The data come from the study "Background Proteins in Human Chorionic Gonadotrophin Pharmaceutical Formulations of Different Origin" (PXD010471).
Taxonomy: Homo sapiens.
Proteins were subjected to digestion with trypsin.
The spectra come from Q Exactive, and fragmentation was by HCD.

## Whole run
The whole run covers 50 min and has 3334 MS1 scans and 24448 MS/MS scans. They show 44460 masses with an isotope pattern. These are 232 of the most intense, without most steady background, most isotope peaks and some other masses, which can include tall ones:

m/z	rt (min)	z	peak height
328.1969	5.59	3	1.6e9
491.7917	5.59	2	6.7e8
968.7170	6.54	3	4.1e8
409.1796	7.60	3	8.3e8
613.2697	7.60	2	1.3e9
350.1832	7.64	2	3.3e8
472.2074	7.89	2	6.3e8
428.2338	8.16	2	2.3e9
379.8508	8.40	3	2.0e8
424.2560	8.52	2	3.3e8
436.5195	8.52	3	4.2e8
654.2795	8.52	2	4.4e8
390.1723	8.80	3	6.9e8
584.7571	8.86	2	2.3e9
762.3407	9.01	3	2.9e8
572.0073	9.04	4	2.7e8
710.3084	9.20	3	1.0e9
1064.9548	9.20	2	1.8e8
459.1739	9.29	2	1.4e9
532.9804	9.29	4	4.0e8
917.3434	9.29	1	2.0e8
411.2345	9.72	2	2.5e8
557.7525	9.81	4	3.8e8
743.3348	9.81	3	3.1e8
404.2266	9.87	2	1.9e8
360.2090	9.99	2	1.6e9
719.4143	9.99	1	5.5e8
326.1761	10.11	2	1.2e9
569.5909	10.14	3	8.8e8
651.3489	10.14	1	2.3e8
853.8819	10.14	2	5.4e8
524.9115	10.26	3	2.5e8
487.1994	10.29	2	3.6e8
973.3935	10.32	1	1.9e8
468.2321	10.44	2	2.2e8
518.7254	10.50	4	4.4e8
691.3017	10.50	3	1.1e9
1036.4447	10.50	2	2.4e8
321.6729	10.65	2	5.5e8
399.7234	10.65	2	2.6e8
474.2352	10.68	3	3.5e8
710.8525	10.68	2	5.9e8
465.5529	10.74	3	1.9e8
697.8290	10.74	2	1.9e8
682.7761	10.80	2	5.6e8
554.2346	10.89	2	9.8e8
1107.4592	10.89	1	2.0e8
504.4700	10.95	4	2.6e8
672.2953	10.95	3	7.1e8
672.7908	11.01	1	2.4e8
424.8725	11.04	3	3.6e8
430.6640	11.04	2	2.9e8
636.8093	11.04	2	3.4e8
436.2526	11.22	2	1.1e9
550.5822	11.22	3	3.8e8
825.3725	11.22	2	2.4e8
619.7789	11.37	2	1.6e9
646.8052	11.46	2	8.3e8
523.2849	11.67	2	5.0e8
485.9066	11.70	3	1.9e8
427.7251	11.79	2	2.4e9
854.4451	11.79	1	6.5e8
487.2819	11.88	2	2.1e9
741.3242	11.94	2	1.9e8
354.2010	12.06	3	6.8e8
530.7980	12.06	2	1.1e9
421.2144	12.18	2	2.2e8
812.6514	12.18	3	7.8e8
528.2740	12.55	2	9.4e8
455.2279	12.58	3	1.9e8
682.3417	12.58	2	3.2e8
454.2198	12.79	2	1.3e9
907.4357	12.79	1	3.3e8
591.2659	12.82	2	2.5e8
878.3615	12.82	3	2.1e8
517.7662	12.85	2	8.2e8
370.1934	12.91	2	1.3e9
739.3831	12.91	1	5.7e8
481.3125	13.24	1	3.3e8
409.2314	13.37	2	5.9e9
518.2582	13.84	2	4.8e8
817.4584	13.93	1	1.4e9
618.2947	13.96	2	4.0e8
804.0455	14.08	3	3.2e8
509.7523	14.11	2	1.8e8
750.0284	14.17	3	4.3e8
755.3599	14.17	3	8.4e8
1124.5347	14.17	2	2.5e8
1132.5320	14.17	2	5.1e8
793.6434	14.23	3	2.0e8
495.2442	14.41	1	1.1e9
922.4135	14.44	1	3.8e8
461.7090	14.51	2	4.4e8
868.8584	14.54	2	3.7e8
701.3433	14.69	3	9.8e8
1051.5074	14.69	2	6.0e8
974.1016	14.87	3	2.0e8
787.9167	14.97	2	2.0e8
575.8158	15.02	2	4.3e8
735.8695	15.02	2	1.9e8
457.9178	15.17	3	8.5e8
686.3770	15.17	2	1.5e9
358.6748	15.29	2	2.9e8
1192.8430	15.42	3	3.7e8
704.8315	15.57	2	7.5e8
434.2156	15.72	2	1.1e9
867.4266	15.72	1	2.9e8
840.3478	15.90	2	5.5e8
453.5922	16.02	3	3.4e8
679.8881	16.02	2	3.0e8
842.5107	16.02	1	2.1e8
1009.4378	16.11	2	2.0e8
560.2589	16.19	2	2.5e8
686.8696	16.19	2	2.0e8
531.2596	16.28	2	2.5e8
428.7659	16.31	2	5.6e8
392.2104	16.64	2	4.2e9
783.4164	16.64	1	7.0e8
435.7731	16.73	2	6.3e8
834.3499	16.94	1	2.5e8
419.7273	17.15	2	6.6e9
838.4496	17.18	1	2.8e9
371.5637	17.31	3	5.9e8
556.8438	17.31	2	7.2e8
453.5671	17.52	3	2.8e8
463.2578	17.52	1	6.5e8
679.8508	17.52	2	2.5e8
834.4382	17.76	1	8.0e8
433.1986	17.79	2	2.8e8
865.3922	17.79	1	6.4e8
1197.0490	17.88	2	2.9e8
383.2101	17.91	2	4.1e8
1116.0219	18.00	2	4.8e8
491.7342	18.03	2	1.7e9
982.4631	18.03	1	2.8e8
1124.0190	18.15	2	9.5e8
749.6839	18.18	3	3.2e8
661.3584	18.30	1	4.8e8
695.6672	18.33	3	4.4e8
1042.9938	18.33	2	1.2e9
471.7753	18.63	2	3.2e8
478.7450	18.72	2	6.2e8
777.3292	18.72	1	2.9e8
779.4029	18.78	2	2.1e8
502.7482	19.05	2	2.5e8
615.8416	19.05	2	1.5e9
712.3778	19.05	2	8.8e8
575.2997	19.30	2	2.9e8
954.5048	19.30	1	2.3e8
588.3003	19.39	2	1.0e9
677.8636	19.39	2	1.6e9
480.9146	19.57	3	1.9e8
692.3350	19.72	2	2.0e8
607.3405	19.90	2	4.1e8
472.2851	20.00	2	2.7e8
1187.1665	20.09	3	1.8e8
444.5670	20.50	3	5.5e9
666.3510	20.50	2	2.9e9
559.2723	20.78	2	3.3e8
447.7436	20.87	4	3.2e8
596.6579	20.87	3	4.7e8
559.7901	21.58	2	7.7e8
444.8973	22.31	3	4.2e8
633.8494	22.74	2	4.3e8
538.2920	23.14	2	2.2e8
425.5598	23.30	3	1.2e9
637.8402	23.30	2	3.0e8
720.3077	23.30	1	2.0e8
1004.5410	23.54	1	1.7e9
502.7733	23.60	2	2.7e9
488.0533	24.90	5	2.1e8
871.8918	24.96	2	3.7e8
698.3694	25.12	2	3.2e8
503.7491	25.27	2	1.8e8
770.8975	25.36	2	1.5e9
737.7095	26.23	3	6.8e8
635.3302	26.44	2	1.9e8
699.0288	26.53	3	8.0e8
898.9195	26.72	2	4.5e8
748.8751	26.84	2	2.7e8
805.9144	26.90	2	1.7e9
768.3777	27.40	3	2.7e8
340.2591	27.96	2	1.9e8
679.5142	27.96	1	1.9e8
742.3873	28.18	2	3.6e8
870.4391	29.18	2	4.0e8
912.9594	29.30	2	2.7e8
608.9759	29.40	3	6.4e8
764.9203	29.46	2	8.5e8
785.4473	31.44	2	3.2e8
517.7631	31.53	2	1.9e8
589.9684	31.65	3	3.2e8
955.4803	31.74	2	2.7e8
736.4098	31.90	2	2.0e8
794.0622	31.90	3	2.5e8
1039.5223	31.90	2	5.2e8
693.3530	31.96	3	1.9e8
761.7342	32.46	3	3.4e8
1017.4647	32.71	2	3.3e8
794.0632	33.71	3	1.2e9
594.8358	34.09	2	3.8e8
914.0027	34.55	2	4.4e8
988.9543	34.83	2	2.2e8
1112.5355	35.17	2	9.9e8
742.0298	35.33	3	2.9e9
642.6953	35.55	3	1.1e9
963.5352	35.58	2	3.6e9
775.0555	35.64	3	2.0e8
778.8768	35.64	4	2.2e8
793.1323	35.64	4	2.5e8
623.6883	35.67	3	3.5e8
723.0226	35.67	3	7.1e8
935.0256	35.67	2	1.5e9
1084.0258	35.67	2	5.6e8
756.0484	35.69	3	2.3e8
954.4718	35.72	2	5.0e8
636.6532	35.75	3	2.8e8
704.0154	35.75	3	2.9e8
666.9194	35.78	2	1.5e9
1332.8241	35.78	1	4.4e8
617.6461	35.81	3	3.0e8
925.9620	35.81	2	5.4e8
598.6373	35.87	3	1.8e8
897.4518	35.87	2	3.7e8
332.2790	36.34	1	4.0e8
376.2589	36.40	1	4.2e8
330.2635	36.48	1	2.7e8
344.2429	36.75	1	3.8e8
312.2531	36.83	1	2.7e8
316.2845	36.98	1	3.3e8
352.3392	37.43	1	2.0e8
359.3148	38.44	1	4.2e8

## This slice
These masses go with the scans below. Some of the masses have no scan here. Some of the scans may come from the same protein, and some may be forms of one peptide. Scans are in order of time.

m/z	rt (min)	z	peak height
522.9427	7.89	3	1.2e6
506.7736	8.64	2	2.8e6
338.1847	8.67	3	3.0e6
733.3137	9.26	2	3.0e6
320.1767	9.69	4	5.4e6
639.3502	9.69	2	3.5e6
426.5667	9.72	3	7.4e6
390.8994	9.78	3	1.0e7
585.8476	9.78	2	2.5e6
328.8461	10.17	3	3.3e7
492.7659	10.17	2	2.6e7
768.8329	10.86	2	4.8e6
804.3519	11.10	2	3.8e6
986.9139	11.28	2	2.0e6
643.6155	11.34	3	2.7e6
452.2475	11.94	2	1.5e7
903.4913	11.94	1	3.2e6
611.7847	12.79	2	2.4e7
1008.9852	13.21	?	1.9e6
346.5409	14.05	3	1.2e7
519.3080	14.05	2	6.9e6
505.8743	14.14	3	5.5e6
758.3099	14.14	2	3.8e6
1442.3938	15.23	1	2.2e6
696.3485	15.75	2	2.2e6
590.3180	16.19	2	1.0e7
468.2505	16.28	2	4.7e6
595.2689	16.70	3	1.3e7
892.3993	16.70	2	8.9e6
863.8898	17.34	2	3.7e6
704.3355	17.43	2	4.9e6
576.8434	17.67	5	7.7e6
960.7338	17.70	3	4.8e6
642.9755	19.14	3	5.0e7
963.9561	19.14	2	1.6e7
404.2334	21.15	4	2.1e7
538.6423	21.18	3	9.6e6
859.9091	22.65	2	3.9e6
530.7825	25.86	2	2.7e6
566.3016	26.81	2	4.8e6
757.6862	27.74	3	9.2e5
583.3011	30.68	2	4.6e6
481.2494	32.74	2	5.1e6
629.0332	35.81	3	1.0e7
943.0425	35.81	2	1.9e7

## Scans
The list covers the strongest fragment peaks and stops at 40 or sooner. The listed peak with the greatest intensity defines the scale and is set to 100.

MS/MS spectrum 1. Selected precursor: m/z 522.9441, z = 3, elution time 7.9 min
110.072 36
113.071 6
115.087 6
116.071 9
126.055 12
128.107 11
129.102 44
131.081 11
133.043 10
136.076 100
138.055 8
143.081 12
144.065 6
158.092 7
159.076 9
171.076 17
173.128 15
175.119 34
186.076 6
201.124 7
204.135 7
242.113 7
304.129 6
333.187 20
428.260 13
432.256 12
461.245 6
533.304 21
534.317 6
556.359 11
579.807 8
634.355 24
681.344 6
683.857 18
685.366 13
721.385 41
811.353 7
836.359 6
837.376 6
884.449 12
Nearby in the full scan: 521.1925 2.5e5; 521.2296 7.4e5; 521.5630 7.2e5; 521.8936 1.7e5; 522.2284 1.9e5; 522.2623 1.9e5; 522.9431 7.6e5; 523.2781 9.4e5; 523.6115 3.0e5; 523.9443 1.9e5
What it could be:
1. VTPRPAC(+57.02)GGDKPGVR (85%)
From: Aggrecan core protein (ACAN, P16112)
Explained peaks: 133.04 [imm. C(cam)] | 158.09 [y1-NH3] | 173.13 [a2] | 175.12 [y1] | 201.12 [b2] | 428.26 [y4] | 556.36 [y5] | 683.86 [y13++]

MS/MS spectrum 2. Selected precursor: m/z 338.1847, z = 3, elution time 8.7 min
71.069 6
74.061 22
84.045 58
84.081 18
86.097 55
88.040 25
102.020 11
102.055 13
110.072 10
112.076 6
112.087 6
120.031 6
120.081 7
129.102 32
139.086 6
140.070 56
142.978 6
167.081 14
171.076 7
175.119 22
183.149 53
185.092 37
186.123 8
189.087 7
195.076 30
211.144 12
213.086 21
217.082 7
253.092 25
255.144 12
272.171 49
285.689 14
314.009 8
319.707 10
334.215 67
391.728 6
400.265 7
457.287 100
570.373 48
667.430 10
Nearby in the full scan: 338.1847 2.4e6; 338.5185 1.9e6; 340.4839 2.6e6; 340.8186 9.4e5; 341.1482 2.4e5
What it could be:
1. ETDPLGKPR (99%)
From: Target of Nesh-SH3 (ABI3BP, Q7Z7G0)
Explained peaks: 74.06 [imm. T] | 84.05 [imm. E-H2O] | 84.08 [imm. K-NH3] | 86.10 [imm. L/I] | 88.04 [imm. D] | 102.06 [a1] | 112.09 [imm. R-NH3] | 175.12 [y1] | 183.15 [int(PL-CO)] | 186.12 [int(GK)] | 189.09 [int(TD-CO)] | 211.14 [int(PL)] | 213.09 [b2-H2O] | 217.08 [int(TD)] | 255.14 [y2-NH3] | 272.17 [y2] | 285.69 [y5++] | 334.22 [y6++] | 391.73 [y7++] | 400.27 [y3] | 457.29 [y4] | 570.37 [y5] | 667.43 [y6]

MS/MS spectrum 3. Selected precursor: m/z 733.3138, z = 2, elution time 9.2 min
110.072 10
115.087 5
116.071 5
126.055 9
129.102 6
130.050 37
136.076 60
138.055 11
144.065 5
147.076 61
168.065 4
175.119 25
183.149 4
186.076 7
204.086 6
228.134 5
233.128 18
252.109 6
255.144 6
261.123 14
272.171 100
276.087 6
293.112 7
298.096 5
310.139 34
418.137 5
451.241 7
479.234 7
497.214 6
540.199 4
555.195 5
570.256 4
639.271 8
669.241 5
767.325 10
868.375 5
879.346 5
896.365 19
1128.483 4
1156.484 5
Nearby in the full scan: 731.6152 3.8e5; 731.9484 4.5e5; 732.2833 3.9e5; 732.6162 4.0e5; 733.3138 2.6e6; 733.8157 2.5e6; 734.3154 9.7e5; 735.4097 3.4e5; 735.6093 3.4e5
What it could be:
1. VQNHC(+57.02)QEPYYQ (99%)
From: Complement C1r subcomponent-like protein (C1RL, Q9NZP8)
Explained peaks: 110.07 [imm. H] | 130.05 [y1-NH3] | 136.08 [imm. Y] | 147.08 [y1] | 228.13 [b2] | 233.13 [int(PY-CO)] | 252.11 [int(NH)] | 261.12 [int(PY)] | 293.11 [y2-NH3] | 298.10 [int(HC(+57.02))] | 310.14 [y2] | 418.14 [int(C(+57.02)QE)] | 451.24 [a4] | 479.23 [b4] | 497.21 [b8++] | 540.20 [int(QNHC(+57.02))] | 555.20 [int(HC(+57.02)QE)] | 570.26 [y4] | 639.27 [b5] | 767.33 [b6] | 868.38 [a7] | 879.35 [b7-NH3] | 896.37 [b7] | 1128.48 [a9] | 1156.48 [b9]

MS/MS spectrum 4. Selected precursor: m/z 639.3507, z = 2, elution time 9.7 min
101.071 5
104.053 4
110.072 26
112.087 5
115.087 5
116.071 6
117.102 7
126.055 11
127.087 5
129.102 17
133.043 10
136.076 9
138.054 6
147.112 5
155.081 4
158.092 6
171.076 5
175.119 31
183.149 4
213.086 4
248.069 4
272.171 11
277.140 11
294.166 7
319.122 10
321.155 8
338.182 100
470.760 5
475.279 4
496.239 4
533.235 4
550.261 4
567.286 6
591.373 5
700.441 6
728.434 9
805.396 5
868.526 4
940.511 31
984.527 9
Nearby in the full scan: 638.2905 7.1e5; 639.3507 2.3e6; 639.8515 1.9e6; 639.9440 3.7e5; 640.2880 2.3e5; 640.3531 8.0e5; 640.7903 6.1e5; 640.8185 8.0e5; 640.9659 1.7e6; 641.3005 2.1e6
What it could be:
1. HRVVVHPDYR (99%)
From: Complement C1r subcomponent-like protein (C1RL, Q9NZP8)
Explained peaks: 110.07 [imm. H] | 112.09 [imm. R-NH3] | 136.08 [imm. Y] | 158.09 [y1-NH3] | 175.12 [y1] | 213.09 [int(PD)] | 277.14 [b2-NH3] | 294.17 [b2] | 321.16 [y2-NH3] | 338.18 [y2] | 470.76 [b8++] | 475.28 [b4-NH3] | 533.24 [y4-NH3] | 550.26 [y4] | 591.37 [b5] | 700.44 [a6] | 728.43 [b6] | 940.51 [b8] | 984.53 [y8]

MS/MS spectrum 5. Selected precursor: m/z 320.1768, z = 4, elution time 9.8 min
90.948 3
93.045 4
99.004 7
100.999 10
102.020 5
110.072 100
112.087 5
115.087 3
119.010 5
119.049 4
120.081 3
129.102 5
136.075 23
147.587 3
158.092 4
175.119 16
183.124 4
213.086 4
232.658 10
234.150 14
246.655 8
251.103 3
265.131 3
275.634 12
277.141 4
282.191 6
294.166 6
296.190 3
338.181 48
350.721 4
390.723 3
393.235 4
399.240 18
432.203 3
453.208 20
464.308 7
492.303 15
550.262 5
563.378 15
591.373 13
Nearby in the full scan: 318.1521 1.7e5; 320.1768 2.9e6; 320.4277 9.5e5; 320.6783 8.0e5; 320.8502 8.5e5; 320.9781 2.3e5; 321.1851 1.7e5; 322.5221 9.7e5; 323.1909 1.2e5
Same neutral mass as scan 4, at another charge and at about the same time. Recurring here: that scan's b2, b5, y1, y2 and y4.
What it could be:
1. HRVVVHPDYR (99%)
From: Complement C1r subcomponent-like protein (C1RL, Q9NZP8)
Explained peaks: 110.07 [imm. H] | 112.09 [imm. R-NH3] | 136.08 [imm. Y] | 147.59 [b2++] | 158.09 [y1-NH3] | 175.12 [y1] | 213.09 [int(PD)] | 246.66 [b4++] | 275.63 [y4++] | 277.14 [b2-NH3] | 294.17 [b2] | 296.19 [b5++] | 338.18 [y2] | 393.24 [b3] | 453.21 [y3] | 464.31 [a4] | 492.30 [b4] | 550.26 [y4] | 563.38 [a5] | 591.37 [b5]

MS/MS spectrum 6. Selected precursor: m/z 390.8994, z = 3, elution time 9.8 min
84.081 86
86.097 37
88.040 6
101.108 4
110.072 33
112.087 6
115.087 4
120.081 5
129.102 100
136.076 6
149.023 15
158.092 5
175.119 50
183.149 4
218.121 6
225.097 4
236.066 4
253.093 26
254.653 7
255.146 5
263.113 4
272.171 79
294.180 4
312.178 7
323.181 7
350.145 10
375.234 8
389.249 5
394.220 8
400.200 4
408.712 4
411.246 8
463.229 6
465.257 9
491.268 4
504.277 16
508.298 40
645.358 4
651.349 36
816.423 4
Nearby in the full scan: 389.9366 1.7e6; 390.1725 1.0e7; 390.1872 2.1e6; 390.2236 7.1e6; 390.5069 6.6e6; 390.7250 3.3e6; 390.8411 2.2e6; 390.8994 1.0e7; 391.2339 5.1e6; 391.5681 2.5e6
What it could be:
1. LKLGNHPVHR (98%)
From: Complement C1r subcomponent-like protein (C1RL, Q9NZP8)
Explained peaks: 84.08 [imm. K-NH3] | 86.10 [imm. L/I] | 101.11 [imm. K] | 110.07 [imm. H] | 112.09 [imm. R-NH3] | 158.09 [y1-NH3] | 175.12 [y1] | 254.65 [y4++] | 312.18 [y2] | 323.18 [y5++] | 394.22 [y3-NH3] | 400.20 [y7-NH3++] | 408.71 [y7++] | 411.25 [y3] | 465.26 [y8++] | 491.27 [y4-NH3] | 508.30 [y4] | 645.36 [y5] | 816.42 [y7]

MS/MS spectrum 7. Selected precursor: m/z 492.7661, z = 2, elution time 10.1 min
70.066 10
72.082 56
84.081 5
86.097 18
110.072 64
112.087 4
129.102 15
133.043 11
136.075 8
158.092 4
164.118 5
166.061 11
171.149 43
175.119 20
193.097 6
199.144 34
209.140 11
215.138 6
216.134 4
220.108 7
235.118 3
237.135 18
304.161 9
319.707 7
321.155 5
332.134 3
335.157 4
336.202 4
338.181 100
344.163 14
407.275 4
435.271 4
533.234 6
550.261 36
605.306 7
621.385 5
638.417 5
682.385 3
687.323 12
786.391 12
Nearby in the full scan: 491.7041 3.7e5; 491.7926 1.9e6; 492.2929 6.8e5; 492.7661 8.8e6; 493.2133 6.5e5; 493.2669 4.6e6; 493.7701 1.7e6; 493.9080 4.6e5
Against scan 5, the neutral mass is about 293.16 Da lighter. Shared peaks include that scan's y1, y2 and y4. Shifted by that mass: scan 5's b4 to 199.14 (b2 here).
What it could be:
1. VVVHPDYR (99%)
From: Complement C1r subcomponent-like protein (C1RL, Q9NZP8)
Explained peaks: 70.07 [imm. P] | 72.08 [imm. V] | 110.07 [imm. H] | 112.09 [imm. R-NH3] | 136.08 [imm. Y] | 158.09 [y1-NH3] | 171.15 [a2] | 175.12 [y1] | 199.14 [b2] | 209.14 [int(VH-CO)] | 235.12 [int(HP)] | 237.14 [int(VH)] | 321.16 [y2-NH3] | 335.16 [y5-H2O++] | 336.20 [int(VVH)] | 338.18 [y2] | 344.16 [y5++] | 407.28 [a4] | 435.27 [b4] | 533.23 [y4-NH3] | 550.26 [y4] | 687.32 [y5] | 786.39 [y6]

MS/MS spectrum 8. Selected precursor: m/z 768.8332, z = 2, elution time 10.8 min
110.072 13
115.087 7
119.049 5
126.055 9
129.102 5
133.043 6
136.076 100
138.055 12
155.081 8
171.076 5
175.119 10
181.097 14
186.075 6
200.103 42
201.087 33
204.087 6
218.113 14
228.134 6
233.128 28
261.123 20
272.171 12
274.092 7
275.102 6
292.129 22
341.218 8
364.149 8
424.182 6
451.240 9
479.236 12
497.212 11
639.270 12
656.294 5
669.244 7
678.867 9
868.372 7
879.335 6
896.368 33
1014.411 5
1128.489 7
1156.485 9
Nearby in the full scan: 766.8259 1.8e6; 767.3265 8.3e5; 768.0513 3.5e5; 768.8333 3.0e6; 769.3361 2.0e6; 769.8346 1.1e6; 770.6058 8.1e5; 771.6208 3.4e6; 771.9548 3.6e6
Compared with scan 3, the neutral mass is about 71.04 Da heavier. The peaks in common include scan 3's b2, b4, b5, b7, b8++ and b9. Shifted by that mass: that scan's y1 to 218.11 (y2 here).
What it could be:
1. VQNHC(+57.02)QEPYYQA (99%)
From: Complement C1r subcomponent-like protein (C1RL, Q9NZP8)
Explained peaks: 110.07 [imm. H] | 133.04 [imm. C(cam)] | 136.08 [imm. Y] | 200.10 [y2-H2O] | 201.09 [y2-NH3] | 218.11 [y2] | 228.13 [b2] | 233.13 [int(PY-CO)] | 261.12 [int(PY)] | 292.13 [int(YQ)] | 364.15 [y3-NH3] | 451.24 [a4] | 479.24 [b4] | 497.21 [b8++] | 639.27 [b5] | 868.37 [a7] | 879.34 [b7-NH3] | 896.37 [b7] | 1128.49 [a9] | 1156.49 [b9]

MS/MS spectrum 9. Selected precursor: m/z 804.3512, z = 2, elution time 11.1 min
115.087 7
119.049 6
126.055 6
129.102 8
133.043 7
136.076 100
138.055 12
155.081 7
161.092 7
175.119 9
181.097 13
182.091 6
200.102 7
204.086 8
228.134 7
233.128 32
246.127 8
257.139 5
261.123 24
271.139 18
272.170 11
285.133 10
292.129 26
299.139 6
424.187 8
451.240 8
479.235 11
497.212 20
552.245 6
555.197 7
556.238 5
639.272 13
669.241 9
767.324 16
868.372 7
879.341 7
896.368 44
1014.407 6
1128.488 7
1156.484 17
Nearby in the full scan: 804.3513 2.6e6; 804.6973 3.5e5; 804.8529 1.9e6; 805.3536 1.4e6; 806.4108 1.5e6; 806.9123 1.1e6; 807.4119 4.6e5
Against scan 8, this peptide measures about 71.04 Da heavier. The peaks in common include that scan's b2, b4, b5, b7, b8++ and b9.
What it could be:
1. VQNHC(+57.02)QEPYYQAA (99%)
From: Complement C1r subcomponent-like protein (C1RL, Q9NZP8)
Explained peaks: 133.04 [imm. C(cam)] | 136.08 [imm. Y] | 161.09 [y2] | 200.10 [int(QA)] | 228.13 [b2] | 233.13 [int(PY-CO)] | 261.12 [int(PY)] | 271.14 [y3-H2O] | 292.13 [int(YQ)] | 424.19 [int(PYY)] | 451.24 [a4] | 479.24 [b4] | 497.21 [b8++] | 552.25 [int(PYYQ)] | 555.20 [int(HC(+57.02)QE)] | 639.27 [b5] | 767.32 [b6] | 868.37 [a7] | 879.34 [b7-NH3] | 896.37 [b7] | 1128.49 [a9] | 1156.48 [b9]

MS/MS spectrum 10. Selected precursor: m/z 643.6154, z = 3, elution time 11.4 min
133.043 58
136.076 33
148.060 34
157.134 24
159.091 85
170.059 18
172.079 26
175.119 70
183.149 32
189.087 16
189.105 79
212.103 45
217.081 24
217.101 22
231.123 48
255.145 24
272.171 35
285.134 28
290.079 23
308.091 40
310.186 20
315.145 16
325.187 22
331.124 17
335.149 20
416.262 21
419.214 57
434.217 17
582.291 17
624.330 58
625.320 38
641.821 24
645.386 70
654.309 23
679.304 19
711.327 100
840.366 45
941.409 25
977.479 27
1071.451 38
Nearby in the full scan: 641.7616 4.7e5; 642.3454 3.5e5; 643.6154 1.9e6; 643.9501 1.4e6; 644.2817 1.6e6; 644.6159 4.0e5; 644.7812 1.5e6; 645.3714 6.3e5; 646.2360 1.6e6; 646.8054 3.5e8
What it could be:
1. GNKHPINSEWQTDNC(+57.02)E (85%)
From: Beta-microseminoprotein (MSMB, P08118)
Explained peaks: 133.04 [imm. C(cam)] | 148.06 [y1] | 159.09 [imm. W] | 272.17 [a3] | 290.08 [y2-H2O] | 308.09 [y2] | 325.19 [int(PIN)] | 331.12 [int(NSE)] | 419.21 [b4-H2O] | 582.29 [b10++] | 977.48 [b9]

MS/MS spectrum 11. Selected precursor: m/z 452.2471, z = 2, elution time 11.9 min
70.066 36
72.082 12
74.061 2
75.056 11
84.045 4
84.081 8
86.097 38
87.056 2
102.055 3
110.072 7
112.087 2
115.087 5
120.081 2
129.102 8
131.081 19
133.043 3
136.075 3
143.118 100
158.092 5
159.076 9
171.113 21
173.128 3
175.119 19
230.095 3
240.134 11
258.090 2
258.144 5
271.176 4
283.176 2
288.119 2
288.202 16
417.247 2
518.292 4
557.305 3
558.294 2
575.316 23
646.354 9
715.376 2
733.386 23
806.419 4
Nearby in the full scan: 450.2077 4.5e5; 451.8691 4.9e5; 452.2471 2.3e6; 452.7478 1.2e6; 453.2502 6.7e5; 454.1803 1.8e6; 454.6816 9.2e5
What it could be:
1. GISAGTELR (99%)
From: Matrilin-4 (MATN4, O95460)
Explained peaks: 74.06 [imm. T] | 84.05 [imm. E-H2O] | 86.10 [imm. L/I] | 102.06 [imm. E] | 112.09 [imm. R-NH3] | 131.08 [int(SA-CO)] | 143.12 [a2] | 158.09 [y1-NH3] | 159.08 [int(SA)] | 171.11 [b2] | 175.12 [y1] | 240.13 [b3-H2O] | 258.14 [b3] | 271.18 [y2-NH3] | 288.12 [int(GTE)] | 288.20 [y2] | 417.25 [y3] | 518.29 [y4] | 557.31 [y5-H2O] | 558.29 [y5-NH3] | 575.32 [y5] | 646.35 [y6] | 715.38 [y7-H2O] | 733.39 [y7]

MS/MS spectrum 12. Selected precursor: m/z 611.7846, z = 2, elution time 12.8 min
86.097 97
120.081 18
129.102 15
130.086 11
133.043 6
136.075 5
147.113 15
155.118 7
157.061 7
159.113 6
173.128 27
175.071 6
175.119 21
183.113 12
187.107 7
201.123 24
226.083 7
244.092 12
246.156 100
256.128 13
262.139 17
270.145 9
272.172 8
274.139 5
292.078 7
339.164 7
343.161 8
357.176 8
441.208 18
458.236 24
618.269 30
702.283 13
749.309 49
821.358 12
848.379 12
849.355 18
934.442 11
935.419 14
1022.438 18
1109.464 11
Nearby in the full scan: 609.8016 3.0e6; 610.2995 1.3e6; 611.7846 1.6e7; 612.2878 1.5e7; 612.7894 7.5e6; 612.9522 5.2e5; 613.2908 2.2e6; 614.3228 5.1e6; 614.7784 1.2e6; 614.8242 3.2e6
What it could be:
1. LSSSVMC(+57.02)PDAR (99%)
From: Progranulin (GRN, P28799)
Explained peaks: 86.10 [imm. L/I] | 133.04 [imm. C(cam)] | 157.06 [int(SS-H2O)] | 159.11 [int(SV-CO)] | 173.13 [a2] | 175.07 [int(SS)] | 175.12 [y1] | 183.11 [b2-H2O] | 187.11 [int(SV)] | 201.12 [b2] | 246.16 [y2] | 256.13 [int(SSV-H2O)] | 270.15 [b3-H2O] | 274.14 [int(SSV)] | 292.08 [int(MC(+57.02))] | 357.18 [b4-H2O] | 441.21 [y4-NH3] | 458.24 [y4] | 618.27 [y5] | 749.31 [y6] | 848.38 [y7] | 935.42 [y8] | 1022.44 [y9] | 1109.46 [y10]

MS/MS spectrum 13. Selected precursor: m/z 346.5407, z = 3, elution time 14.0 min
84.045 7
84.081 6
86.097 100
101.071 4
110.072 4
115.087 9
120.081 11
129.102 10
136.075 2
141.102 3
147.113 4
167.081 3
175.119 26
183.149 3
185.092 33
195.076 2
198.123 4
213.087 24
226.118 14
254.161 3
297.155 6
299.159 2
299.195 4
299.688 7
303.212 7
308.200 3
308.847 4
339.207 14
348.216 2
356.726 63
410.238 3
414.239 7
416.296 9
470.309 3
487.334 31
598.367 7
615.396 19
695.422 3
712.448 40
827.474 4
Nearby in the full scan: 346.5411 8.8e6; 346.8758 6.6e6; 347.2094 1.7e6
What it could be:
1. LPDPQALKR (99%)
From: Progranulin (GRN, P28799)
Explained peaks: 84.05 [imm. Q-NH3] | 84.08 [imm. K-NH3] | 86.10 [imm. L/I] | 101.07 [imm. Q] | 175.12 [y1] | 183.15 [a2] | 185.09 [int(PD-CO)] | 198.12 [int(PQ-CO)] | 213.09 [int(PD)] | 226.12 [int(PQ)] | 297.16 [int(PQA)] | 299.69 [y5-NH3++] | 303.21 [y2] | 308.20 [y5++] | 308.85 [y8+++] | 348.22 [y6-NH3++] | 356.73 [y6++] | 410.24 [int(PQAL)] | 414.24 [y7++] | 416.30 [y3] | 470.31 [y4-NH3] | 487.33 [y4] | 598.37 [y5-NH3] | 615.40 [y5] | 695.42 [y6-NH3] | 712.45 [y6] | 827.47 [y7]

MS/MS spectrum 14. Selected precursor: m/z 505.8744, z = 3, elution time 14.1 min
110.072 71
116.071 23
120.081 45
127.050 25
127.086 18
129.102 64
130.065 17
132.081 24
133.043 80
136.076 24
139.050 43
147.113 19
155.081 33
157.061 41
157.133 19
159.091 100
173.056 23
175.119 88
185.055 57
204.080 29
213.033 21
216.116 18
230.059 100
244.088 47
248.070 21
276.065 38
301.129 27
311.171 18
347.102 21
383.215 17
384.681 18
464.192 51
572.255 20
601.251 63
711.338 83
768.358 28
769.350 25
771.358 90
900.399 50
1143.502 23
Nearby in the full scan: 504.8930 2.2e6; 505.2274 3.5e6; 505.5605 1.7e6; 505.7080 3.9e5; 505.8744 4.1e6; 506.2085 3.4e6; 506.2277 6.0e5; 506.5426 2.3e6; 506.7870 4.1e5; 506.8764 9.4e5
What it could be:
1. C(+57.02)DPGWEGLHC(+57.02)ER (99%)
From: Protein delta homolog 2 (DLK2, Q6UY11)
Explained peaks: 110.07 [imm. H] | 127.09 [int(PG-CO)] | 133.04 [a1] | 155.08 [int(PG)] | 159.09 [imm. W] | 175.12 [y1] | 248.07 [a2] | 276.07 [b2] | 301.13 [y4++] | 464.19 [y3] | 572.26 [y9++] | 601.25 [y4] | 771.36 [y6] | 900.40 [y7] | 1143.50 [y9]

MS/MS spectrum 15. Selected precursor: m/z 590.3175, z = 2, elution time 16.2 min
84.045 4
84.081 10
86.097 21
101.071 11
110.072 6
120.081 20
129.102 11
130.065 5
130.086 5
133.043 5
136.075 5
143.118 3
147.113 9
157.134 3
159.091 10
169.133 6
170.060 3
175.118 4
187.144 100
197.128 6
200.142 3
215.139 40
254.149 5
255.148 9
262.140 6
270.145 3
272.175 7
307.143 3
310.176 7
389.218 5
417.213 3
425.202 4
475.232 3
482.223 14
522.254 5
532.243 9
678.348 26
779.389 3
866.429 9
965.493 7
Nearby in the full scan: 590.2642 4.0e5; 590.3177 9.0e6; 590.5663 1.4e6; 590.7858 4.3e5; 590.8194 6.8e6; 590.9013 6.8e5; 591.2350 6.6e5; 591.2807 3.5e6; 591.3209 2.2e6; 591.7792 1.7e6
What it could be:
1. TLVSTPVGYDK (99%)
From: Beta-microseminoprotein (MSMB, P08118)
Explained peaks: 84.08 [imm. K-NH3] | 86.10 [imm. L/I] | 129.10 [y1-H2O] | 130.09 [y1-NH3] | 136.08 [imm. Y] | 147.11 [y1] | 187.14 [a2] | 197.13 [b2-H2O] | 215.14 [b2] | 254.15 [int(PVG)] | 262.14 [y2] | 417.21 [int(PVGY)] | 425.20 [y3] | 482.22 [y4] | 532.24 [int(PVGYD)] | 678.35 [y6] | 779.39 [y7] | 866.43 [y8] | 965.49 [y9]

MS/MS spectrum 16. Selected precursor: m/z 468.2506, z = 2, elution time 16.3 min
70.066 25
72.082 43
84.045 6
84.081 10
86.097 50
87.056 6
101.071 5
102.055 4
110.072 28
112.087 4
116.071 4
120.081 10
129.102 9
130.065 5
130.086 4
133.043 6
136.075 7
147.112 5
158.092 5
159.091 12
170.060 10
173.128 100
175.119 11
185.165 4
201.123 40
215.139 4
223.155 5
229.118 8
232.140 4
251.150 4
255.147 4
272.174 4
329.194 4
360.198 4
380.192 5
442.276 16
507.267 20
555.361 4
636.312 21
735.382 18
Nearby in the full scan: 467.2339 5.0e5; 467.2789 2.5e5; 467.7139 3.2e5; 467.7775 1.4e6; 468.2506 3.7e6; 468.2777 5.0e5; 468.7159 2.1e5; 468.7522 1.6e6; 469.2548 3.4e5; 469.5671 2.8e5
What it could be:
1. SLVEFQGR (99%)
From: Matrilin-4 (MATN4, O95460)
Explained peaks: 72.08 [imm. V] | 84.05 [imm. E-H2O] | 86.10 [imm. L/I] | 101.07 [imm. Q] | 102.06 [imm. E] | 112.09 [imm. R-NH3] | 120.08 [imm. F] | 158.09 [y1-NH3] | 173.13 [a2] | 175.12 [y1] | 201.12 [b2] | 229.12 [int(VE)] | 232.14 [y2] | 360.20 [y3] | 507.27 [y4] | 636.31 [y5] | 735.38 [y6]

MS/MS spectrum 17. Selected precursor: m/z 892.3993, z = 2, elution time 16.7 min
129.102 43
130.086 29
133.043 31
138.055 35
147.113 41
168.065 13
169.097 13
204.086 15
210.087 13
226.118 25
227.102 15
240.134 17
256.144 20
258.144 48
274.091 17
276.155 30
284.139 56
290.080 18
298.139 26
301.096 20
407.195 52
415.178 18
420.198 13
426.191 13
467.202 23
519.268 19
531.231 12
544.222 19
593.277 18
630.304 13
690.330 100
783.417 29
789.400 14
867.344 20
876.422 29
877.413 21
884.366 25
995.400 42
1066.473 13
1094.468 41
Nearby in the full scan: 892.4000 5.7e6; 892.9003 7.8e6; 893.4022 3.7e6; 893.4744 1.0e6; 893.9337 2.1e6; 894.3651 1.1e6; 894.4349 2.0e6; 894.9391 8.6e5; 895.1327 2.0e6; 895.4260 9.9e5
What it could be:
1. GTC(+57.02)EQGPHQVPWMEK (99%)
From: Progranulin (GRN, P28799)
Explained peaks: 129.10 [y1-H2O] | 130.09 [y1-NH3] | 133.04 [imm. C(cam)] | 147.11 [y1] | 256.14 [int(PW-CO)] | 258.14 [y2-H2O] | 276.16 [y2] | 284.14 [int(PW)] | 290.08 [int(C(+57.02)E)] | 301.10 [b3-H2O] | 407.20 [y3] | 415.18 [int(PWM)] | 420.20 [int(QGPH)] | 544.22 [int(PWME)] | 593.28 [y4] | 690.33 [y5] | 789.40 [y6] | 867.34 [b8] | 995.40 [b9] | 1066.47 [a10] | 1094.47 [b10]

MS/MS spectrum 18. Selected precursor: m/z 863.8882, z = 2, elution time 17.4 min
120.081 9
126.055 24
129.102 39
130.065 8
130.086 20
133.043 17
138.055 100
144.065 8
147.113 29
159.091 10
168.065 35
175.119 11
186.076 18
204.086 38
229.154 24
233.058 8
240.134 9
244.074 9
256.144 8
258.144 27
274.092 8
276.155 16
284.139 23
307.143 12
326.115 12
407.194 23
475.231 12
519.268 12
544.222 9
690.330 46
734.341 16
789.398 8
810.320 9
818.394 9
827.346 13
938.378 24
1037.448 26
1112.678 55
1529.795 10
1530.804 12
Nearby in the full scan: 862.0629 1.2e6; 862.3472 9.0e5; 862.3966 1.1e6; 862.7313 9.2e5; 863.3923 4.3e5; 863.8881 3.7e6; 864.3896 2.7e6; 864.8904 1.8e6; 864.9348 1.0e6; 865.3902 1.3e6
Relative to scan 17, the neutral mass is about 57.02 Da lighter. The peaks in common include that scan's y1, y2, y3, y5 and y6. Shifted by that mass: that scan's b8 to 810.32, b9 to 938.38, b10 to 1037.45.
What it could be:
1. GTCEQGPHQVPWMEK (90%)
From: Progranulin (GRN, P28799)
Explained peaks: 129.10 [y1-H2O] | 130.09 [y1-NH3] | 147.11 [y1] | 159.09 [imm. W] | 244.07 [b3-H2O] | 258.14 [y2-H2O] | 276.16 [y2] | 407.19 [y3] | 544.22 [int(PWME)] | 690.33 [y5] | 789.40 [y6] | 810.32 [b8] | 938.38 [b9] | 1037.45 [b10]

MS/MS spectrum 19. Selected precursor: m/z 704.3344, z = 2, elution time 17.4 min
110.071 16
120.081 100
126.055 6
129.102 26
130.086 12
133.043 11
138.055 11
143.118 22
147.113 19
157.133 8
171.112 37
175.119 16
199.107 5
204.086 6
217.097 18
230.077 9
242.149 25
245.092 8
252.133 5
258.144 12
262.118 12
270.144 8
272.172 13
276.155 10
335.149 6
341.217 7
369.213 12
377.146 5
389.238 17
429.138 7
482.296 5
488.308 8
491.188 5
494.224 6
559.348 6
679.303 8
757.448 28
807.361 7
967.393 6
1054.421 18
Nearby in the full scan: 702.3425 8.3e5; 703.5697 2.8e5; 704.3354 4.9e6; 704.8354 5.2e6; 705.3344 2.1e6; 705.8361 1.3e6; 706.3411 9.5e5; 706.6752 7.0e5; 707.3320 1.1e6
What it could be:
1. FNDNC(+57.02)PTAVLEK (99%)
From: Desmoglein-3 (DSG3, P32926)
Explained peaks: 120.08 [imm. F] | 129.10 [y1-H2O] | 130.09 [y1-NH3] | 133.04 [imm. C(cam)] | 143.12 [int(AV-CO)] | 147.11 [y1] | 171.11 [int(AV)] | 199.11 [int(PT)] | 230.08 [int(ND)] | 245.09 [b2-NH3] | 252.13 [int(PTA-H2O)] | 258.14 [y2-H2O] | 262.12 [b2] | 270.14 [int(PTA)] | 276.16 [y2] | 369.21 [int(PTAV)] | 377.15 [b3] | 389.24 [y3] | 482.30 [int(PTAVL)] | 488.31 [y4] | 491.19 [b4] | 559.35 [y5] | 757.45 [y7]

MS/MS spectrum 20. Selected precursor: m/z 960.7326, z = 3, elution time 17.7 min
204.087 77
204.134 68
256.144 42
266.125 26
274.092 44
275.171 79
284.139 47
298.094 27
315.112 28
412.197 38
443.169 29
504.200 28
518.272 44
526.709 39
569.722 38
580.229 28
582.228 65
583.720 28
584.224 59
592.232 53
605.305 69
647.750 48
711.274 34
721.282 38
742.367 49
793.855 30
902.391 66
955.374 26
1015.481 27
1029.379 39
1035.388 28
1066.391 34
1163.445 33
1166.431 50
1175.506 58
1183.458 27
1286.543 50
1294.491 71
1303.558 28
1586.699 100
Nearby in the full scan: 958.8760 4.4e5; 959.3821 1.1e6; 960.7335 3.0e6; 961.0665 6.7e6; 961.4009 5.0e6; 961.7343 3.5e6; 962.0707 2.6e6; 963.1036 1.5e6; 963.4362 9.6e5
What it could be:
1. MPGC(+57.02)QHGTC(+57.02)HQPWQC(+57.02)IC(+57.02)HSGWAGK (99%)
From: Protein delta homolog 2 (DLK2, Q6UY11)
Explained peaks: 204.13 [y2] | 256.14 [int(PW-CO)] | 266.13 [int(QH)] | 275.17 [y3] | 284.14 [int(PW)] | 315.11 [int(PGC(+57.02))] | 412.20 [int(QPW)] | 443.17 [int(PGC(+57.02)Q)] | 518.27 [y5] | 580.23 [int(PGC(+57.02)QH)] | 583.72 [b10++] | 605.31 [y6] | 647.75 [b11++] | 711.27 [b6] | 742.37 [y7] | 793.86 [y13++] | 902.39 [y8] | 1015.48 [y9] | 1029.38 [b9] | 1166.43 [b10] | 1175.51 [y10] | 1286.54 [y11-NH3] | 1294.49 [b11] | 1303.56 [y11] | 1586.70 [y13]

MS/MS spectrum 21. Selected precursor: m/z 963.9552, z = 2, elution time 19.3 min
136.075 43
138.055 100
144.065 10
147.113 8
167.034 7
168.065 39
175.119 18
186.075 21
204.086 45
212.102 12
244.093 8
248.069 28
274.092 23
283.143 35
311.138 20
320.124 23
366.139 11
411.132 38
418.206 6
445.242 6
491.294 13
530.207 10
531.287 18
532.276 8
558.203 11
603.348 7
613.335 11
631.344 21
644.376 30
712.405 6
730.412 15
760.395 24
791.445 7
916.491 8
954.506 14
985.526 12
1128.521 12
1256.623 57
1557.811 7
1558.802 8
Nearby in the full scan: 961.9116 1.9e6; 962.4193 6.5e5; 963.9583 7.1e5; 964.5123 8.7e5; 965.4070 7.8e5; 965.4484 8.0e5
What it could be:
1. SC(+57.02)YFIPNEGVPGDSTRK (99%)
From: Beta-microseminoprotein (MSMB, P08118)
Explained peaks: 136.08 [imm. Y] | 147.11 [y1] | 248.07 [b2] | 411.13 [b3] | 491.29 [y4] | 530.21 [a4] | 558.20 [b4] | 760.40 [y7] | 916.49 [y9] | 1256.62 [y12]

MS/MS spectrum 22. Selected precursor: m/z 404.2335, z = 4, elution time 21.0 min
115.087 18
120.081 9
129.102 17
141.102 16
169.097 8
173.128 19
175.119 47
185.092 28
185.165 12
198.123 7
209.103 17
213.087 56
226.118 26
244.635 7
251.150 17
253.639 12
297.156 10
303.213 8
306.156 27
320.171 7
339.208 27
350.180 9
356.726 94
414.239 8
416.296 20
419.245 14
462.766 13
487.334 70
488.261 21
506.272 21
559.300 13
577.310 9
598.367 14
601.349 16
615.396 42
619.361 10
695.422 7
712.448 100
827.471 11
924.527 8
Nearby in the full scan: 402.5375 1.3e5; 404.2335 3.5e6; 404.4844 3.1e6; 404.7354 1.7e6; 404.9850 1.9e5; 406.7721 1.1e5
Against scan 13, the neutral mass is about 576.30 Da heavier. The peaks in common include that scan's y2, y3, y4, y5, y6, y6++, y7 and y7++.
What it could be:
1. APAHLSLPDPQALKR (99%)
From: Progranulin (GRN, P28799)
Explained peaks: 141.10 [a2] | 169.10 [b2] | 175.12 [y1] | 185.09 [int(PD-CO)] | 198.12 [int(PQ-CO)] | 209.10 [int(AH)] | 213.09 [int(PD)] | 226.12 [int(PQ)] | 251.15 [int(HL)] | 297.16 [int(PQA)] | 303.21 [y2] | 306.16 [int(PAH)] | 356.73 [y6++] | 414.24 [y7++] | 416.30 [y3] | 462.77 [y8++] | 487.33 [y4] | 506.27 [int(PAHLS)] | 559.30 [b6-H2O] | 577.31 [b6] | 598.37 [y5-NH3] | 615.40 [y5] | 619.36 [y11++] | 695.42 [y6-NH3] | 712.45 [y6] | 827.47 [y7] | 924.53 [y8]

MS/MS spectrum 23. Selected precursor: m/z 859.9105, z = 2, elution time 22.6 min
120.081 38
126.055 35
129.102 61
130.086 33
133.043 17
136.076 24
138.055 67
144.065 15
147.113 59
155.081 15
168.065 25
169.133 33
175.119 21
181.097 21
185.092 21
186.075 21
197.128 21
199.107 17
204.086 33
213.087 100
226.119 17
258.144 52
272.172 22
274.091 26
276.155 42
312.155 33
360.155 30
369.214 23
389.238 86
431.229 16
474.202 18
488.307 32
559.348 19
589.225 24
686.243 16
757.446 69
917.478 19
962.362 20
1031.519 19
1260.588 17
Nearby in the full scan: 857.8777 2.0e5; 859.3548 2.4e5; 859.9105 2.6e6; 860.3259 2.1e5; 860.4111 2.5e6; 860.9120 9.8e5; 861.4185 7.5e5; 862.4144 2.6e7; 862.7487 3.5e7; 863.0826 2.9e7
Relative to scan 19, the neutral mass is about 311.15 Da heavier. Recurring here: that scan's y1, y2, y3, y4, y5 and y7.
What it could be:
1. VPDFNDNC(+57.02)PTAVLEK (99%)
From: Desmoglein-3 (DSG3, P32926)
Explained peaks: 120.08 [imm. F] | 129.10 [y1-H2O] | 130.09 [y1-NH3] | 133.04 [imm. C(cam)] | 147.11 [y1] | 169.13 [a2] | 181.10 [int(PT-H2O)] | 185.09 [int(PD-CO)] | 197.13 [b2] | 199.11 [int(PT)] | 213.09 [int(PD)] | 258.14 [y2-H2O] | 276.16 [y2] | 312.16 [b3] | 360.16 [int(PDF)] | 369.21 [int(PTAV)] | 389.24 [y3] | 488.31 [y4] | 559.35 [y5] | 589.23 [int(PDFND)] | 757.45 [y7] | 917.48 [y8] | 962.36 [b8] | 1031.52 [y9] | 1260.59 [y11]

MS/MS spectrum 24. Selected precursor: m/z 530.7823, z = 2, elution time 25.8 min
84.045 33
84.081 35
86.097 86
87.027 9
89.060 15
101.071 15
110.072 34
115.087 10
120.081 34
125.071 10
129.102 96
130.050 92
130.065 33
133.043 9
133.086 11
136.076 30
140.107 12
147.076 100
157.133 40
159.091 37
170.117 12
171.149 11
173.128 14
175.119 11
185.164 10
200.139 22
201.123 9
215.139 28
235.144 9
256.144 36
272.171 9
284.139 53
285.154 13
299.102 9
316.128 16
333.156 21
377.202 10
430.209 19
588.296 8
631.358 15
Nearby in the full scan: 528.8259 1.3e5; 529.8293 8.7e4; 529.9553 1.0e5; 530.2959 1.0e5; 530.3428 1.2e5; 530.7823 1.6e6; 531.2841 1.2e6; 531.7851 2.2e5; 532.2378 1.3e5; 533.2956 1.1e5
What it could be:
1. AKLGNFPWQ (98%)
From: Complement C1r subcomponent-like protein (C1RL, Q9NZP8)
Explained peaks: 84.05 [imm. Q-NH3] | 84.08 [imm. K-NH3] | 86.10 [imm. L/I] | 101.07 [imm. Q] | 120.08 [imm. F] | 130.05 [y1-NH3] | 147.08 [y1] | 159.09 [imm. W] | 200.14 [b2] | 256.14 [int(PW-CO)] | 284.14 [int(PW)] | 285.15 [int(LGN)] | 316.13 [y2-NH3] | 333.16 [y2] | 430.21 [y3] | 631.36 [b6]

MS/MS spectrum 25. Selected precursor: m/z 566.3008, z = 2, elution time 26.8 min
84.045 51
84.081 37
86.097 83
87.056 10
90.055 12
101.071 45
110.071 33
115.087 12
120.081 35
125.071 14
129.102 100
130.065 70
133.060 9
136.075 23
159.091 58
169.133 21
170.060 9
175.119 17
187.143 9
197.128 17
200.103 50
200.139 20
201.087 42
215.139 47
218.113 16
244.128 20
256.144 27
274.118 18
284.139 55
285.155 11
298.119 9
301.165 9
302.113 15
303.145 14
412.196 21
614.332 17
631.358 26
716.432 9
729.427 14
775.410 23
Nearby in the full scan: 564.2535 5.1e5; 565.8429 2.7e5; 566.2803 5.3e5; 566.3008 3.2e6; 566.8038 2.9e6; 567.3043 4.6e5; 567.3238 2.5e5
Against scan 24, the neutral mass is about 71.04 Da heavier. Recurring here: that scan's b2 and b6. Moved by the same mass: that scan's y1 to 218.11 (y2 here).
What it could be:
1. AKLGNFPWQA (80%)
From: Complement C1r subcomponent-like protein (C1RL, Q9NZP8), if the peptide is right
Explained peaks: 84.05 [imm. Q-NH3] | 84.08 [imm. K-NH3] | 86.10 [imm. L/I] | 87.06 [imm. N] | 90.06 [y1] | 101.07 [imm. Q] | 120.08 [imm. F] | 159.09 [imm. W] | 200.10 [y2-H2O] | 200.14 [b2] | 201.09 [y2-NH3] | 218.11 [y2] | 285.16 [int(LGN)] | 412.20 [int(PWQ)] | 614.33 [b6-NH3] | 631.36 [b6]

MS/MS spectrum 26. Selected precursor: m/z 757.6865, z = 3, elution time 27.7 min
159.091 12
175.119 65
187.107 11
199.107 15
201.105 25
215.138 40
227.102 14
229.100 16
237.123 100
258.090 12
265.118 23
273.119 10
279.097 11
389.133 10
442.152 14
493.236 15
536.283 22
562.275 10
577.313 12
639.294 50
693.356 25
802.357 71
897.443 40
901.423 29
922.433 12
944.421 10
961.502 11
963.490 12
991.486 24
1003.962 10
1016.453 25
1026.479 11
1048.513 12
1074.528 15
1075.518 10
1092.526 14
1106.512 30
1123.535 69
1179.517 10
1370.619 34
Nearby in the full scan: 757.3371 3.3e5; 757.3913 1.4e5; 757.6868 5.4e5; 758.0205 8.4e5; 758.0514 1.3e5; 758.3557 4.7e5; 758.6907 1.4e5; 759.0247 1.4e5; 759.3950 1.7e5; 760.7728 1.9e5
What it could be:
1. TYGVRPSTETYDVYCFVDR (99%)
From: Aggrecan core protein (ACAN, P16112)
Explained peaks: 175.12 [y1] | 237.12 [a2] | 265.12 [b2] | 273.12 [y2-NH3] | 279.10 [int(YD)] | 536.28 [y4] | 577.31 [b5] | 639.29 [y5] | 802.36 [y6] | 901.42 [y7] | 963.49 [a9] | 991.49 [b9] | 1003.96 [y17++] | 1016.45 [y8] | 1074.53 [b10-H2O] | 1075.52 [b10-NH3] | 1092.53 [b10] | 1179.52 [y9] | 1370.62 [b12]

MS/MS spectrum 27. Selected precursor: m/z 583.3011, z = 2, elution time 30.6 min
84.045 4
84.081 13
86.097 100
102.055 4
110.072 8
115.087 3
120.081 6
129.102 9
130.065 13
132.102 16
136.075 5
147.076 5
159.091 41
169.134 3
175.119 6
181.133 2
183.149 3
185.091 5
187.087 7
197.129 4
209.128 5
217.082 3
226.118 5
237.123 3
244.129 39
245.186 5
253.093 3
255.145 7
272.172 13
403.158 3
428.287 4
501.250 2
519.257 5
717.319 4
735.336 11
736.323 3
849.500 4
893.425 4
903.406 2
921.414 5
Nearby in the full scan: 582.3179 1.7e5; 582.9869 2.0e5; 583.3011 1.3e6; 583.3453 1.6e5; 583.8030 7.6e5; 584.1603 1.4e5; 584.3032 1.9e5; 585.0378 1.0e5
What it could be:
1. KTCSVSEWII (80%)
From: Beta-microseminoprotein (MSMB, P08118), if the peptide is right
Explained peaks: 84.05 [imm. E-H2O] | 84.08 [imm. K-NH3] | 86.10 [imm. L/I] | 102.06 [imm. E] | 132.10 [y1] | 159.09 [imm. W] | 217.08 [int(SE)] | 245.19 [y2] | 403.16 [int(SEW)] | 501.25 [b5-H2O] | 519.26 [b5] | 717.32 [b7-H2O] | 735.34 [b7] | 903.41 [b8-H2O] | 921.41 [b8]

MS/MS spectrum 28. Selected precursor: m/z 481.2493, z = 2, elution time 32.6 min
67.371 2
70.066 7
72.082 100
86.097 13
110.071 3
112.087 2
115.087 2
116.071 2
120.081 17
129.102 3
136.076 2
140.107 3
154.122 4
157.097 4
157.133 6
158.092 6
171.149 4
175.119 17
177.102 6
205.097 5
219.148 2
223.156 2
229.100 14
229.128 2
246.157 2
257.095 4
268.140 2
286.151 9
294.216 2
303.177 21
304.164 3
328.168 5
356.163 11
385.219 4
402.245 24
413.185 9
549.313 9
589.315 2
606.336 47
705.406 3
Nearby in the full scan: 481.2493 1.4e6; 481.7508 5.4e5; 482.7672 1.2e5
What it could be:
1. C(+39.99)LVGFVGAR (75%)
From: Protein delta homolog 2 (DLK2, Q6UY11), if the peptide is right
Explained peaks: 72.08 [imm. V] | 86.10 [imm. L/I] | 112.09 [imm. R-NH3] | 120.08 [imm. F] | 129.10 [int(VG-CO)] | 157.10 [int(VG)] | 158.09 [y1-NH3] | 175.12 [y1] | 177.10 [int(GF-CO)] | 205.10 [int(GF)] | 229.10 [a2] | 229.13 [y2-NH3] | 246.16 [y2] | 257.10 [b2] | 286.15 [y3-NH3] | 303.18 [y3] | 304.16 [int(VGF)] | 328.17 [a3] | 356.16 [b3] | 385.22 [y4-NH3] | 402.25 [y4] | 413.19 [b4] | 549.31 [y5] | 606.34 [y6] | 705.41 [y7]

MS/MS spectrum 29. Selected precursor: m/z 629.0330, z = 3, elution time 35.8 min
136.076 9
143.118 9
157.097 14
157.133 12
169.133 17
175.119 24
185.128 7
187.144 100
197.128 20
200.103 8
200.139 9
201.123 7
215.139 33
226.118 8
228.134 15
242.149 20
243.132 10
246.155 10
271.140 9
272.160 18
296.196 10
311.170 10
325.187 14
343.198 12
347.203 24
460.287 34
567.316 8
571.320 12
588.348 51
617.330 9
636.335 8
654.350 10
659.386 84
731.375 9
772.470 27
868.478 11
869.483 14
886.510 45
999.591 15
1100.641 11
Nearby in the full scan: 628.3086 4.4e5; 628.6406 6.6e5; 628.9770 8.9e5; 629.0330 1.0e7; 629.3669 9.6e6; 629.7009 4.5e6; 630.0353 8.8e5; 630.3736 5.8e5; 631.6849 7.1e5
What it could be:
1. TLGALESLTLNLAQLTAR (99%)
From: Matrilin-4 (MATN4, O95460)
Explained peaks: 157.13 [int(AL-CO)] | 175.12 [y1] | 185.13 [int(AL)] | 187.14 [a2] | 197.13 [b2-H2O] | 200.10 [int(AQ)] | 200.14 [int(LN-CO)] | 201.12 [int(SL)] | 215.14 [b2] | 228.13 [int(LN)] | 242.15 [int(QL)] | 243.13 [int(LE)] | 246.16 [y2] | 272.16 [b3] | 325.19 [b4-H2O] | 343.20 [b4] | 347.20 [y3] | 460.29 [y4] | 567.32 [b6-H2O] | 571.32 [y5-NH3] | 588.35 [y5] | 654.35 [b7-H2O] | 659.39 [y6] | 772.47 [y7] | 868.48 [b9-H2O] | 869.48 [y8-NH3] | 886.51 [y8] | 1100.64 [y10]

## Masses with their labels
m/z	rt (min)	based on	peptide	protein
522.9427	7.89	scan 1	VTPRPAC(+57.02)GGDKPGVR	ACAN
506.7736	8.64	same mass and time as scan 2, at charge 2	ETDPLGKPR	ABI3BP
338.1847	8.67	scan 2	ETDPLGKPR	ABI3BP
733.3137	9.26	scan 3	VQNHC(+57.02)QEPYYQ	C1RL
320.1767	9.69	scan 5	HRVVVHPDYR	C1RL
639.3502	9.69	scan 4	HRVVVHPDYR	C1RL
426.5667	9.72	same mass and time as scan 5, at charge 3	HRVVVHPDYR	C1RL
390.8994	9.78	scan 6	LKLGNHPVHR	C1RL
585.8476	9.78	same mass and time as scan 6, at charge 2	LKLGNHPVHR	C1RL
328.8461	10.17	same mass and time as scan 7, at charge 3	VVVHPDYR	C1RL
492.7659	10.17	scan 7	VVVHPDYR	C1RL
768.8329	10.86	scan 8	VQNHC(+57.02)QEPYYQA	C1RL
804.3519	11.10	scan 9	VQNHC(+57.02)QEPYYQAA	C1RL
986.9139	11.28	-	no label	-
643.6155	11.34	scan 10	GNKHPINSEWQTDNC(+57.02)E	MSMB
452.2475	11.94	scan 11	GISAGTELR	MATN4
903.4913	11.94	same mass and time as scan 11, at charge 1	GISAGTELR	MATN4
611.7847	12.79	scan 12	LSSSVMC(+57.02)PDAR	GRN
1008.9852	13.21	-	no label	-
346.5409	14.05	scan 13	LPDPQALKR	GRN
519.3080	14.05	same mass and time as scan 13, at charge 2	LPDPQALKR	GRN
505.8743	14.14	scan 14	C(+57.02)DPGWEGLHC(+57.02)ER	DLK2
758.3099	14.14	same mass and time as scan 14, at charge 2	C(+57.02)DPGWEGLHC(+57.02)ER	DLK2
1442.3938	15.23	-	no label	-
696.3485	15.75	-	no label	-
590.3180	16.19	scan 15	TLVSTPVGYDK	MSMB
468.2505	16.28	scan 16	SLVEFQGR	MATN4
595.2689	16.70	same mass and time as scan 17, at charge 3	GTC(+57.02)EQGPHQVPWMEK	GRN
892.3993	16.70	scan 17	GTC(+57.02)EQGPHQVPWMEK	GRN
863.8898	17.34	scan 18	GTCEQGPHQVPWMEK	GRN
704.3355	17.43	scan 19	FNDNC(+57.02)PTAVLEK	DSG3
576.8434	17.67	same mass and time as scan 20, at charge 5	MPGC(+57.02)QHGTC(+57.02)HQPWQC(+57.02)IC(+57.02)HSGWAGK	DLK2
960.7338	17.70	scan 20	MPGC(+57.02)QHGTC(+57.02)HQPWQC(+57.02)IC(+57.02)HSGWAGK	DLK2
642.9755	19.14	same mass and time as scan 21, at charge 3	SC(+57.02)YFIPNEGVPGDSTRK	MSMB
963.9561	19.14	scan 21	SC(+57.02)YFIPNEGVPGDSTRK	MSMB
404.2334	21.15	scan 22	APAHLSLPDPQALKR	GRN
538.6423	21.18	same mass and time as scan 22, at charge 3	APAHLSLPDPQALKR	GRN
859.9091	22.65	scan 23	VPDFNDNC(+57.02)PTAVLEK	DSG3
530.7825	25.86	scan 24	AKLGNFPWQ	C1RL
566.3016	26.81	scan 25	AKLGNFPWQA (uncertain)	C1RL, if the peptide is right
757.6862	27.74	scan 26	TYGVRPSTETYDVYCFVDR	ACAN
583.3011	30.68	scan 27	KTCSVSEWII (uncertain)	MSMB, if the peptide is right
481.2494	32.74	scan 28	C(+39.99)LVGFVGAR (uncertain)	DLK2, if the peptide is right
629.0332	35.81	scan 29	TLGALESLTLNLAQLTAR	MATN4
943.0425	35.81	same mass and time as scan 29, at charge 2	TLGALESLTLNLAQLTAR	MATN4

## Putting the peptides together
- Scans 1 and 26: 2 peptides of Aggrecan core protein (ACAN, P16112). These scans cover residues 557-575 and 637-651 of its 2530 residues.
- Scans 3, 4, 5, 6, 7, 8, 9 and 24: 7 peptides of Complement C1r subcomponent-like protein (C1RL, Q9NZP8). These scans cover residues 191-203, 251-259 and 312-329 of its 487 residues. Scan 25 may belong here too.
- Scans 10, 15 and 21: 3 peptides of Beta-microseminoprotein (MSMB, P08118). These scans cover residues 21-37, 43-58 and 71-81 of its 114 residues. Scan 27 may belong here too.
- Scans 11, 16 and 29: 3 peptides of Matrilin-4 (MATN4, O95460). These scans cover residues 570-578 and 585-610 of its 622 residues.
- Scans 12, 13, 17, 18 and 22: 4 peptides of Progranulin (GRN, P28799). These scans cover residues 202-212 and 333-362 of its 593 residues.
- Scans 14 and 20: 2 peptides of Protein delta homolog 2 (DLK2, Q6UY11). These scans cover residues 48-59 and 63-86 of its 383 residues. Scan 28 may belong here too.
- Scans 19 and 23: 2 peptides of Desmoglein-3 (DSG3, P32926). These scans cover residues 485-499 of its 999 residues.